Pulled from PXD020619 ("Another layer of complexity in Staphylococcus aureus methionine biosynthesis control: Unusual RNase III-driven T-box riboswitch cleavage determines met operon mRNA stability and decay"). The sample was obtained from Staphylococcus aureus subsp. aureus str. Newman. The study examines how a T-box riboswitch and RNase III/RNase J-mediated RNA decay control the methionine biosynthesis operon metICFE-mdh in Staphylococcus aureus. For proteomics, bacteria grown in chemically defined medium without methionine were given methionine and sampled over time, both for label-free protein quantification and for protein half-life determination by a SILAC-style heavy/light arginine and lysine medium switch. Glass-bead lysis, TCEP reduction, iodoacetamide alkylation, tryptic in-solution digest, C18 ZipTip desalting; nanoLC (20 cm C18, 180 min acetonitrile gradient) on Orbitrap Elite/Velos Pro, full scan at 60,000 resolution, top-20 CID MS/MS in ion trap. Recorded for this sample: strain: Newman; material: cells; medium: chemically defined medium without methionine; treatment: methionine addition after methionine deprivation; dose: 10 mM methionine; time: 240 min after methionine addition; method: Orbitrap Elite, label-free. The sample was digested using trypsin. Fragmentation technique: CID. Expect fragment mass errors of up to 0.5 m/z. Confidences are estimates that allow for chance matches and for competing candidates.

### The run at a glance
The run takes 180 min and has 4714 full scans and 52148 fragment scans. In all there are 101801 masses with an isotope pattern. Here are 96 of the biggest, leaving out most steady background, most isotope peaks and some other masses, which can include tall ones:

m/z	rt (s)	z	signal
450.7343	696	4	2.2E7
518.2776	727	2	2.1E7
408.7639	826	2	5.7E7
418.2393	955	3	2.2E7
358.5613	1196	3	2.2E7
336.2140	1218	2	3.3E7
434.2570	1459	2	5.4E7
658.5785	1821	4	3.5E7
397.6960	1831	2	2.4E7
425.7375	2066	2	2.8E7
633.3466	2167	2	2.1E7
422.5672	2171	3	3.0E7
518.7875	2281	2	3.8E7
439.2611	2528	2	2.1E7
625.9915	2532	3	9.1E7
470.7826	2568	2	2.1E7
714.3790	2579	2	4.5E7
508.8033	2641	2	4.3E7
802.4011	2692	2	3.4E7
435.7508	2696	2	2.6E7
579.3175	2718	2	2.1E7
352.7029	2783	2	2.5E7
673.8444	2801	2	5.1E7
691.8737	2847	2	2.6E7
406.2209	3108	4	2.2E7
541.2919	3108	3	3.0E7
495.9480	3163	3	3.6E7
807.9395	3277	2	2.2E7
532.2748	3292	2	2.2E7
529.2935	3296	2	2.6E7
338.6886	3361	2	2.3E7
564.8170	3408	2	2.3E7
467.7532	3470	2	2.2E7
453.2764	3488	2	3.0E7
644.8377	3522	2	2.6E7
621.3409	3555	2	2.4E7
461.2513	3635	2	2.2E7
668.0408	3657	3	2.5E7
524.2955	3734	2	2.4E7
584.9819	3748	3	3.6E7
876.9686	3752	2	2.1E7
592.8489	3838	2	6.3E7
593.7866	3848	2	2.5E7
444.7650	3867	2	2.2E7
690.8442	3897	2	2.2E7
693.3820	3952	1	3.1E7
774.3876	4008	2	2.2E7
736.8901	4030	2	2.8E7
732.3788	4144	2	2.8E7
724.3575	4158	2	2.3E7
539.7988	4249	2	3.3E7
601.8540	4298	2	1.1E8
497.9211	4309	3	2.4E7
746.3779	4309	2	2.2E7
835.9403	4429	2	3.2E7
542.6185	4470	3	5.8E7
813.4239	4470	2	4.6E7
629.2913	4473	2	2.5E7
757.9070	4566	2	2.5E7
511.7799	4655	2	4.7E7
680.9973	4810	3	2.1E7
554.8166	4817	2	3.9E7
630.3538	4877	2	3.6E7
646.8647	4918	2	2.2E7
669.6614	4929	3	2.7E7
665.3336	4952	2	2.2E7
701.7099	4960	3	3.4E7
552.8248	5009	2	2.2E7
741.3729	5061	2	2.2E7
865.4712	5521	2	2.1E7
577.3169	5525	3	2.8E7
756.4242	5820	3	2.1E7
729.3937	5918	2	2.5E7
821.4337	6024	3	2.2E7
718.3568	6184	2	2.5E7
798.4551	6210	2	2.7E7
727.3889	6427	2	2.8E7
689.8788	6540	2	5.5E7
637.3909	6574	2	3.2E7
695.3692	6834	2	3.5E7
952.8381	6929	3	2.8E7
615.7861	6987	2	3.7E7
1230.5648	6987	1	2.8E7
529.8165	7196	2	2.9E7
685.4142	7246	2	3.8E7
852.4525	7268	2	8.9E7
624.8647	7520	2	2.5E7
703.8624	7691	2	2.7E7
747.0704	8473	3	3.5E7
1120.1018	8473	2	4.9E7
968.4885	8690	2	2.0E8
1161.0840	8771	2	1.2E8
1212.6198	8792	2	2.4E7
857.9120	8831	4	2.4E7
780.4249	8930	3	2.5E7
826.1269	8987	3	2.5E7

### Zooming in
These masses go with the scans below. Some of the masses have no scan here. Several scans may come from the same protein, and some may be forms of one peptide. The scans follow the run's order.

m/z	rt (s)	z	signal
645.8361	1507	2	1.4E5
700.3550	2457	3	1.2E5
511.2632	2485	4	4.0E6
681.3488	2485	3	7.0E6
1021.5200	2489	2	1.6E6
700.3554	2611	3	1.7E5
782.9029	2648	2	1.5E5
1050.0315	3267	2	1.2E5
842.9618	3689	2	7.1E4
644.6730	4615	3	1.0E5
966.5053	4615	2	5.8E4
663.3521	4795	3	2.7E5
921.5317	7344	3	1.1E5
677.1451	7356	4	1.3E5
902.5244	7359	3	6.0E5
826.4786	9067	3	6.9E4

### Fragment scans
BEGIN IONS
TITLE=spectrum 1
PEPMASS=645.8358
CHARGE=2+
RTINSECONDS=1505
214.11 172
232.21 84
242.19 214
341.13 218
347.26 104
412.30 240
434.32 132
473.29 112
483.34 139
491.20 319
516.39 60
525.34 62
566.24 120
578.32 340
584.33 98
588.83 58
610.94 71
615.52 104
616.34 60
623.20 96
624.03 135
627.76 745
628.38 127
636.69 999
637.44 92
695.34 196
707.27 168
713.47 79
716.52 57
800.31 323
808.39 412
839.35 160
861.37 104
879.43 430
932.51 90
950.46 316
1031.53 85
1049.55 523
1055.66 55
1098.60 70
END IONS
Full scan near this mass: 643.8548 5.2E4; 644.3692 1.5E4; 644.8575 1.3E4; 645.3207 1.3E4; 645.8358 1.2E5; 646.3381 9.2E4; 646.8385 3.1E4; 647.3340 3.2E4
Identified fragments: [(347.26, "y3+ +TAR"), (434.32, "y4+ +S"), (491.20, "y5+ +G"), (578.32, "y6+ +S"), (707.27, "y7+ +E"), (808.39, "y8+ +T"), (879.43, "y9+ +A"), (950.46, "y10+ +A"), (1049.55, "y11+ +V"), (525.34, "y11++"), (242.19, "b2+ +(+57.02)-AI"), (341.13, "b3+ +V"), (412.30, "b4+ +A"), (483.34, "b5+ +A"), (584.33, "b6+ +T"), (713.47, "b7+ +E"), (800.31, "b8+ +S"), (473.29, "y5-H2O+"), (861.37, "y9-H2O+"), (932.51, "y10-H2O+"), (1031.53, "y11-H2O+"), (516.39, "y11-H2O++"), (695.34, "b7-H2O+"), (839.35, "b9-H2O+"), (1098.60, "b12-H2O+"), (214.11, "a2+"), (636.69, "parent-H2O++")]
Call: (+57.02)-AIVAATESGSTAR [likely]
Source protein: Pyruvate kinase (pyk, Q99TG5), if the peptide is right

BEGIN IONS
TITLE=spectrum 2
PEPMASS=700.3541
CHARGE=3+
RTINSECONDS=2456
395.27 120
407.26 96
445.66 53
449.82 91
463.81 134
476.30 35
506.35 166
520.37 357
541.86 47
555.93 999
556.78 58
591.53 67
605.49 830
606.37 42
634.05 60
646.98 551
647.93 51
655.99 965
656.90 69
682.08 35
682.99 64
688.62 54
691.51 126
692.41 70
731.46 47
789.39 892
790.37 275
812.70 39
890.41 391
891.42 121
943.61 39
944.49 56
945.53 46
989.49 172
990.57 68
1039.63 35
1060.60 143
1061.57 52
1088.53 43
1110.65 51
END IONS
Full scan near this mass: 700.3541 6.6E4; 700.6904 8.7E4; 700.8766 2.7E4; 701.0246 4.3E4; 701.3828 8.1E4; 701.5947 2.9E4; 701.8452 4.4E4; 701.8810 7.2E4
Identified fragments: [(476.30, "y4+"), (789.39, "y7+ +PSE"), (395.27, "y7++"), (890.41, "y8+ +T"), (989.49, "y9+ +V"), (1060.60, "y10+ +A"), (407.26, "b6++"), (463.81, "b7++ +I"), (1039.63, "b8+ +I"), (520.37, "b8++"), (1110.65, "b9+ +A"), (555.93, "b9++"), (605.49, "b10++ +V"), (655.99, "b11++ +T"), (812.70, "b14++ +PSE"), (646.98, "b11-H2O++"), (790.37, "y7+ M+1"), (891.42, "y8+ M+1"), (990.57, "y9+ M+1"), (1061.57, "y10+ M+1")]
Call: (+57.02)-YRPHSDIIAVTPSEETAR [long shot]; alternatively YRPH(+57.02)SDIIAVTPSEETAR [long shot]; alternatively YRPHSD(+57.02)IIAVTPSEETAR [long shot]
The fragments leave the site open.
Source protein: Pyruvate kinase (pyk, Q99TG5), if the peptide is right

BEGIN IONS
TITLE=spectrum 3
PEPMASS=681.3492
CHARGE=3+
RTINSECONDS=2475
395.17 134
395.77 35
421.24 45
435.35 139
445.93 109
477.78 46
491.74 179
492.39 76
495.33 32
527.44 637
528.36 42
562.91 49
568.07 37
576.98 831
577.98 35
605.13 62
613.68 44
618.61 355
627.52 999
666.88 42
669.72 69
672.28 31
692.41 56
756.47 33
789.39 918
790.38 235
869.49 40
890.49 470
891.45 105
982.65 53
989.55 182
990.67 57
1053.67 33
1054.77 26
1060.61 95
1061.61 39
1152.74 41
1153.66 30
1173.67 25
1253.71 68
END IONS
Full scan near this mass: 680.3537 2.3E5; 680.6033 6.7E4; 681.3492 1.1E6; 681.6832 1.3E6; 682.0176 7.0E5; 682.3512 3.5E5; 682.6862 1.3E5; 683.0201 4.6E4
Identified fragments: [(692.41, "y6+"), (789.39, "y7+ +P"), (395.17, "y7++"), (890.49, "y8+ +T"), (445.93, "y8++"), (989.55, "y9+ +V"), (495.33, "y9++"), (1060.61, "y10+ +A"), (1173.67, "y11+ +I"), (756.47, "b6+"), (869.49, "b7+ +I"), (435.35, "b7++"), (982.65, "b8+ +I"), (491.74, "b8++"), (1053.67, "b9+ +A"), (527.44, "b9++"), (1152.74, "b10+ +V"), (576.98, "b10++"), (1253.71, "b11+ +T"), (627.52, "b11++"), (618.61, "b11-H2O++"), (666.88, "b12-H2O++"), (790.38, "y7+ M+1"), (891.45, "y8+ M+1"), (990.67, "y9+ M+1"), (1054.77, "b9+ M+1"), (1061.61, "y10+ M+1"), (1153.66, "b10+ M+1")]
Call: YRPHSDIIAVTPSEETAR [very likely]
Source protein: Pyruvate kinase (pyk, Q99TG5)

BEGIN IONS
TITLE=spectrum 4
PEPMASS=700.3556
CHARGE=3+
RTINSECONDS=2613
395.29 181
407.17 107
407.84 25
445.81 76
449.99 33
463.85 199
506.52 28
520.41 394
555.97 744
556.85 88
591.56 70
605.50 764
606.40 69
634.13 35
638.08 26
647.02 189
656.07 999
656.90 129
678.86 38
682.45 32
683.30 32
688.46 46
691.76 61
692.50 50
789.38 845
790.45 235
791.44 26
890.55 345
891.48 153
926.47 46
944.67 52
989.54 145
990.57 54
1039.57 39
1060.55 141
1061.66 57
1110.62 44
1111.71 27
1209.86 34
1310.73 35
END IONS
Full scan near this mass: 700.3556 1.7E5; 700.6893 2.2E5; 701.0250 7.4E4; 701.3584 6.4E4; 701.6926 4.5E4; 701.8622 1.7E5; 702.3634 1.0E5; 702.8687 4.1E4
Identified fragments: [(692.50, "y6+"), (789.38, "y7+ +P"), (395.29, "y7++"), (890.55, "y8+ +T"), (445.81, "y8++"), (989.54, "y9+ +V"), (1060.55, "y10+ +A"), (407.17, "b6++"), (926.47, "b7+ +I"), (463.85, "b7++"), (1039.57, "b8+ +I"), (520.41, "b8++"), (1110.62, "b9+ +A"), (555.97, "b9++"), (1209.86, "b10+ +V"), (1310.73, "b11+ +T"), (656.07, "b11++"), (647.02, "b11-H2O++"), (605.50, "y5+ or b10++"), (790.45, "y7+ M+1"), (891.48, "y8+ M+1"), (990.57, "y9+ M+1"), (1061.66, "y10+ M+1"), (1111.71, "b9+ M+1")]
Call: (+57.02)-YRPHSDIIAVTPSEETAR [long shot]; alternatively YRPH(+57.02)SDIIAVTPSEETAR [long shot]
The fragments leave the site open.
Source protein: Pyruvate kinase (pyk, Q99TG5), if the peptide is right

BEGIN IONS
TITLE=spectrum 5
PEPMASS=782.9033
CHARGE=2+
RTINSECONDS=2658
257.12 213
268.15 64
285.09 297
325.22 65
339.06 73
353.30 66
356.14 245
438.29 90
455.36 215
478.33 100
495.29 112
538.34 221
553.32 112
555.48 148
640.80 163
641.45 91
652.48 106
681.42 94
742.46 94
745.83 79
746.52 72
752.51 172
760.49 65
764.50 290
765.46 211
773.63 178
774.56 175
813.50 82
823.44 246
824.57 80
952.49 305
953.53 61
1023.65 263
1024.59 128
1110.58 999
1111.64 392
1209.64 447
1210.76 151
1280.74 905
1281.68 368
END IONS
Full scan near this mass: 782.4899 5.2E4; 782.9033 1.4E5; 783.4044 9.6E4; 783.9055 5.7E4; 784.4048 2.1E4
Identified fragments: [(553.32, "y4+"), (681.42, "y5+ +Q"), (752.51, "y6+ +A"), (823.44, "y7+ +A"), (952.49, "y8+ +E"), (1023.65, "y9+ +A"), (1110.58, "y10+ +S"), (1209.64, "y11+ +V"), (1280.74, "y12+ +A"), (640.80, "y12++"), (285.09, "b2+ +(+57.02)-NI"), (356.14, "b3+ +A"), (455.36, "b4+ +V"), (742.46, "b7+ +SAE"), (813.50, "b8+ +A"), (268.15, "b2-NH3+"), (339.06, "b3-NH3+"), (257.12, "a2+"), (438.29, "y3+ or b4-NH3+"), (824.57, "y7+ M+1"), (953.53, "y8+ M+1"), (1024.59, "y9+ M+1"), (1111.64, "y10+ M+1"), (1210.76, "y11+ M+1"), (1281.68, "y12+ M+1")]
Call: (+57.02)-NIAVSAEAAQDYKK [toss-up]
Source protein: Pyruvate kinase (pyk, Q99TG5), if the peptide is right

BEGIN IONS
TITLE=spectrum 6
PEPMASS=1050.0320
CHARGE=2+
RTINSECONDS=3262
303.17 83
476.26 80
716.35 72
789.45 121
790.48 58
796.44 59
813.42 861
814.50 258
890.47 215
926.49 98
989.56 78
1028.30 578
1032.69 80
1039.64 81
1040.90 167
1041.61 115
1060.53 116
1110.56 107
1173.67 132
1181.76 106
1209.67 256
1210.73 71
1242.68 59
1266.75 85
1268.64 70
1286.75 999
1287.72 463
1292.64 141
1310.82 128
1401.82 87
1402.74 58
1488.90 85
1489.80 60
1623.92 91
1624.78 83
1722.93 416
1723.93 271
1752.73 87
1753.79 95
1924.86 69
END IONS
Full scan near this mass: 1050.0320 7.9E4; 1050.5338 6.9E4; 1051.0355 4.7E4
Relative to scan 3, this peptide measures about 57.02 Da heavier. The peaks in common include that scan's y7+, y8+, y9+, y10+ and y11+. Shifted by that mass: scan 3's b6+ to 813.42, b7+ to 926.49, b8+ to 1039.64, b9+ to 1110.56, b10+ to 1209.67.
Identified fragments: [(476.26, "y4+"), (789.45, "y7+ +PSE"), (890.47, "y8+ +T"), (989.56, "y9+ +V"), (1060.53, "y10+ +A"), (1173.67, "y11+ +I"), (1286.75, "y12+ +I"), (1401.82, "y13+ +D"), (1488.90, "y14+ +S"), (1722.93, "y16+ +PH"), (813.42, "b6+"), (926.49, "b7+ +I"), (1039.64, "b8+ +I"), (1110.56, "b9+ +A"), (1209.67, "b10+ +V"), (1310.82, "b11+ +T"), (1623.92, "b14+ +PSE"), (1924.86, "b17+ +ETA"), (1268.64, "y12-H2O+"), (796.44, "b6-NH3+"), (1292.64, "b11-H2O+"), (1181.76, "a10+"), (1040.90, "parent-H2O++"), (790.48, "y7+ M+1"), (814.50, "b6+ M+1"), (1210.73, "b10+ M+1"), (1287.72, "y12+ M+1"), (1402.74, "y13+ M+1"), (1489.80, "y14+ M+1"), (1624.78, "b14+ M+1"), (1723.93, "y16+ M+1")]
Call: (+57.02)-YRPHSDIIAVTPSEETAR [likely]
Source protein: Pyruvate kinase (pyk, Q99TG5), if the peptide is right

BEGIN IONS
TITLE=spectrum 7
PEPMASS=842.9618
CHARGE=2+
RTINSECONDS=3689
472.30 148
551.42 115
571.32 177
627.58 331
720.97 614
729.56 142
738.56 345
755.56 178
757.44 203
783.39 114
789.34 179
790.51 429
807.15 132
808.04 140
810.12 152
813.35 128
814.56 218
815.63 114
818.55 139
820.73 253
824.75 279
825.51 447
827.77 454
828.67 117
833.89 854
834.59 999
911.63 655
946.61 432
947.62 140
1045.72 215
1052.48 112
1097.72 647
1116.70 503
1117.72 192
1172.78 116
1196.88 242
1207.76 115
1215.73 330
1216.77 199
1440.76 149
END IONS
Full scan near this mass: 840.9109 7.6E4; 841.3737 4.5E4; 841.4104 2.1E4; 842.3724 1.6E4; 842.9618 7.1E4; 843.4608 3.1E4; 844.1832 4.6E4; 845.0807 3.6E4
Identified fragments: [(627.58, "y5+"), (755.56, "y6+ +Q"), (911.63, "y8+ +GV"), (1097.72, "y9+ +W"), (1196.88, "y10+ +V"), (738.56, "y6-NH3+"), (472.30, "b4-NH3+"), (571.32, "b5-NH3+"), (757.44, "b6-NH3+"), (813.35, "b7-H2O+"), (833.89, "parent-H2O++")]
Call: QC(+57.02)SIVWGVQPVVK(+57.02)K [long shot]
Source protein: Pyruvate kinase (pyk, Q99TG5), if the peptide is right

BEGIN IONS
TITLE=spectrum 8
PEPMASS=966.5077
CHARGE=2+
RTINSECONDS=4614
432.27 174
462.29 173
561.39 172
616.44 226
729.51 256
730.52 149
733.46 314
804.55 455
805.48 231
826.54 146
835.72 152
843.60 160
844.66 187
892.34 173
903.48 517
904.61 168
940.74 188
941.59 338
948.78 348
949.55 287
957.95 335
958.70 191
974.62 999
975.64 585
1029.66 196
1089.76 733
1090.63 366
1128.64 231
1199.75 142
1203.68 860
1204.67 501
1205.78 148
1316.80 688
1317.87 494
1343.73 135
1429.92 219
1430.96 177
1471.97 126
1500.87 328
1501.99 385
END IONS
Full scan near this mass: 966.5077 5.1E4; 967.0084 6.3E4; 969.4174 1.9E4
Identified fragments: [(462.29, "y4+"), (561.39, "y5+ +V"), (733.46, "y7+ +TA"), (804.55, "y8+ +A"), (903.48, "y9+ +V"), (974.62, "y10+ +A"), (1089.76, "y11+ +N(+0.98)"), (1203.68, "y12+ +N"), (1316.80, "y13+ +L"), (1429.92, "y14+ +L"), (1500.87, "y15+ +A"), (432.27, "b4+"), (616.44, "b6+ +AL"), (729.51, "b7+ +L"), (843.60, "b8+ +N"), (1029.66, "b10+ +N(+0.98)A"), (1128.64, "b11+ +V"), (1199.75, "b12+ +A"), (826.54, "b8-NH3+"), (941.59, "b9-NH3+"), (957.95, "parent-H2O++"), (730.52, "b7+ M+1"), (805.48, "y8+ M+1"), (904.61, "y9+ M+1"), (975.64, "y10+ M+1"), (1090.63, "y11+ M+1"), (1204.67, "y12+ M+1"), (1317.87, "y13+ M+1"), (1430.96, "y14+ M+1")]
Call: KSTDALLNN(+0.98)AVATAVETGR [very likely]
Source protein: Pyruvate kinase (pyk, Q99TG5)

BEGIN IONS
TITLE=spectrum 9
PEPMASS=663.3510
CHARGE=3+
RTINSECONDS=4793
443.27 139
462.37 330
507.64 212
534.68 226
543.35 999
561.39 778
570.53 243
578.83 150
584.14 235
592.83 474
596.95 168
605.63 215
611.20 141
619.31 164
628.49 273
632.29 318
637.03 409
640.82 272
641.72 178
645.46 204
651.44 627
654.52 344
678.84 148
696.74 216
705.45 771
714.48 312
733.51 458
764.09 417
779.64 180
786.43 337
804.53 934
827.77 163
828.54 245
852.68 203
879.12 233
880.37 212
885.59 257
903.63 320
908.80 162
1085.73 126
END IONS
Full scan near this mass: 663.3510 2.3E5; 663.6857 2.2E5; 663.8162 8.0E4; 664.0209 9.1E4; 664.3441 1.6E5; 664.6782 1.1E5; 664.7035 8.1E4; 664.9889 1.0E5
Identified fragments: [(462.37, "y4+"), (561.39, "y5+ +V"), (632.29, "y6+ +A"), (733.51, "y7+ +T"), (804.53, "y8+ +A"), (903.63, "y9+ +V"), (1085.73, "b10+"), (592.83, "b11++ +V"), (628.49, "b12++ +A"), (678.84, "b13++ +T"), (714.48, "b14++ +A"), (764.09, "b15++ +V"), (828.54, "b16++ +E"), (879.12, "b17++ +T"), (885.59, "y9-H2O+"), (584.14, "b11-H2O++"), (645.46, "a6+")]
Call: (+57.02)-KSTDALLNNAVATAVETGR [long shot]; alternatively K(+57.02)STDALLNNAVATAVETGR [long shot]; alternatively KSTD(+57.02)ALLNNAVATAVETGR [long shot]
The fragments leave the site open.
Source protein: Pyruvate kinase (pyk, Q99TG5), if the peptide is right

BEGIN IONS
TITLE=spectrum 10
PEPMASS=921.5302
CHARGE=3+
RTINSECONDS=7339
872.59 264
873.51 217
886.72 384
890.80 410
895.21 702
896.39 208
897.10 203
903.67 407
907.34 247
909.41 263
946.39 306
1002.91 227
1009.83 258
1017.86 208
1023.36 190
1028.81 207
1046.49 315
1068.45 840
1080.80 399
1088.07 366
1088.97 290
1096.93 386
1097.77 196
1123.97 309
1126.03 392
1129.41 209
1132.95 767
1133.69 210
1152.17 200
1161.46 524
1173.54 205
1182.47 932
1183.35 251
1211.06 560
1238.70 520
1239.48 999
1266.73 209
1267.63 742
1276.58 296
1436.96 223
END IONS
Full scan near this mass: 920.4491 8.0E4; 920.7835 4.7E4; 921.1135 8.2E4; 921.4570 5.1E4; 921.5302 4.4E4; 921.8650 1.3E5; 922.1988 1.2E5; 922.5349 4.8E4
Identified fragments: [(872.59, "y8+"), (1009.83, "y9+ +H"), (1080.80, "y10+ +A"), (1266.73, "y12+ +SV"), (1436.96, "y14+ +GI"), (1017.86, "y20++"), (1068.45, "y21++ +T"), (1132.95, "y22++ +E"), (1182.47, "y23++ +V"), (1238.70, "y24++ +L"), (1028.81, "b9+"), (946.39, "b18++"), (1173.54, "y23-H2O++"), (1023.36, "b20-H2O++")]
Call: (+57.02)-TKLVETSLVNAIGISVAHTALNLNVK [long shot]; alternatively TK(+57.02)LVETSLVNAIGISVAHTALNLNVK [long shot]
The fragments leave the site open.
Source protein: Pyruvate kinase (pyk, Q99TG5), if the peptide is right

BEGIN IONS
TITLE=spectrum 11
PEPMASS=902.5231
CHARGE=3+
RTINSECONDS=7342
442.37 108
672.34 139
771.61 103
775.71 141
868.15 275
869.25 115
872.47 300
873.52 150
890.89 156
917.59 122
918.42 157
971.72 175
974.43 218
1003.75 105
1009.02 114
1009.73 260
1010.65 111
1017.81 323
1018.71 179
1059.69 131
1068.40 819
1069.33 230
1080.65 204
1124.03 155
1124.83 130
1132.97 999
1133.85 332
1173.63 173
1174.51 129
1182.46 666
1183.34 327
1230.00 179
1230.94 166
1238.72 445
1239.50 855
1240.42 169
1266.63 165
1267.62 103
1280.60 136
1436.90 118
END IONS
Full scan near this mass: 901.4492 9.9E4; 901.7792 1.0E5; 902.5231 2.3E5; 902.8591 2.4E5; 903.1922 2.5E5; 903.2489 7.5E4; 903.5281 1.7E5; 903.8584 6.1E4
Identified fragments: [(771.61, "y7+"), (1009.73, "y9+ +HT"), (1080.65, "y10+ +A"), (1266.63, "y12+ +SV"), (1436.90, "y14+ +GI"), (775.71, "y15++ +I"), (868.15, "y17++ +NA"), (974.43, "y19++ +LV"), (1017.81, "y20++ +S"), (1068.40, "y21++ +T"), (1132.97, "y22++ +E"), (1182.46, "y23++ +V"), (1238.72, "y24++ +L"), (442.37, "b4+"), (672.34, "b6+ +ET"), (971.72, "b9+ +SLV"), (1003.75, "b20++"), (1280.60, "b25++"), (872.47, "y8+ or b8+"), (917.59, "y18++ or b18++"), (1010.65, "y9+ M+1"), (1267.62, "y12+ M+1")]
Call: TKLVETSLVNAIGISVAHTALNLNVK [near certain]
Source protein: Pyruvate kinase (pyk, Q99TG5)

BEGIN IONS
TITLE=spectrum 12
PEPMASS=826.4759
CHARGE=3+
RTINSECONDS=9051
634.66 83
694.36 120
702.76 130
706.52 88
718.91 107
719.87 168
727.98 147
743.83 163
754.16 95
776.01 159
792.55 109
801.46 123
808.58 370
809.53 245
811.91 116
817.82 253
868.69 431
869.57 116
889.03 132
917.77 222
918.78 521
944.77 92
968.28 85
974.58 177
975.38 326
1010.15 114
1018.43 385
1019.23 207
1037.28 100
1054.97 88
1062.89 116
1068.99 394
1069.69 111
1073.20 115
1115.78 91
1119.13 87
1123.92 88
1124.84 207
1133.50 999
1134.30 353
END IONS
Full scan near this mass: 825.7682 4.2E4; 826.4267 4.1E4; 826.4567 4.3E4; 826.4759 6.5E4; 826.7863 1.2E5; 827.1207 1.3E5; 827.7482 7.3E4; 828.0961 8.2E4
Identified fragments: [(634.66, "y12++"), (776.01, "y15++ +IGI"), (868.69, "y17++ +NA"), (974.58, "y19++ +LV"), (1018.43, "y20++ +S"), (1068.99, "y21++ +T"), (1133.50, "y22++ +E"), (889.03, "b18++")]
Call: LVETSLVNAIGISVAHTALN(+0.98)LNVK [toss-up]; alternatively LVETSLVNAIGISVAHTALNLN(+0.98)VK [long shot]
The fragments leave the site open.
Source protein: Pyruvate kinase (pyk, Q99TG5)

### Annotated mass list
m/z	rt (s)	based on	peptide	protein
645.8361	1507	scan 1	(+57.02)-AIVAATESGSTAR (uncertain)	pyk, if the peptide is right
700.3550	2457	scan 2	(+57.02)-YRPHSDIIAVTPSEETAR (only a guess)	pyk, if the peptide is right
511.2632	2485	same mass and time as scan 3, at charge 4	YRPHSDIIAVTPSEETAR	pyk
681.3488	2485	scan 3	YRPHSDIIAVTPSEETAR	pyk
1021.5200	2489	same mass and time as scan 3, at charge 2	YRPHSDIIAVTPSEETAR	pyk
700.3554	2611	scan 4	(+57.02)-YRPHSDIIAVTPSEETAR (only a guess)	pyk, if the peptide is right
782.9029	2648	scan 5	(+57.02)-NIAVSAEAAQDYKK (uncertain)	pyk, if the peptide is right
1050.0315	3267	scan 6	(+57.02)-YRPHSDIIAVTPSEETAR (uncertain)	pyk, if the peptide is right
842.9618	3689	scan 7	QC(+57.02)SIVWGVQPVVK(+57.02)K (only a guess)	pyk, if the peptide is right
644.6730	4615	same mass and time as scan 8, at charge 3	KSTDALLNN(+0.98)AVATAVETGR	pyk
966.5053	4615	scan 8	KSTDALLNN(+0.98)AVATAVETGR	pyk
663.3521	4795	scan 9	(+57.02)-KSTDALLNNAVATAVETGR (only a guess)	pyk, if the peptide is right
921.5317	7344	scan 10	(+57.02)-TKLVETSLVNAIGISVAHTALNLNVK (only a guess)	pyk, if the peptide is right
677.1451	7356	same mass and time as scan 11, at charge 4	TKLVETSLVNAIGISVAHTALNLNVK	pyk
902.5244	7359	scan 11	TKLVETSLVNAIGISVAHTALNLNVK	pyk
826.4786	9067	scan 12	LVETSLVNAIGISVAHTALN(+0.98)LNVK (site uncertain)	pyk

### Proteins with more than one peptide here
- Scans 3, 8, 11 and 12: 4 peptides of Pyruvate kinase (pyk, Q99TG5). These scans cover residues 348-373, 391-408 and 425-443 of its 585 residues. Scans 1, 2, 4, 5, 6, 7, 9 and 10 may belong here too.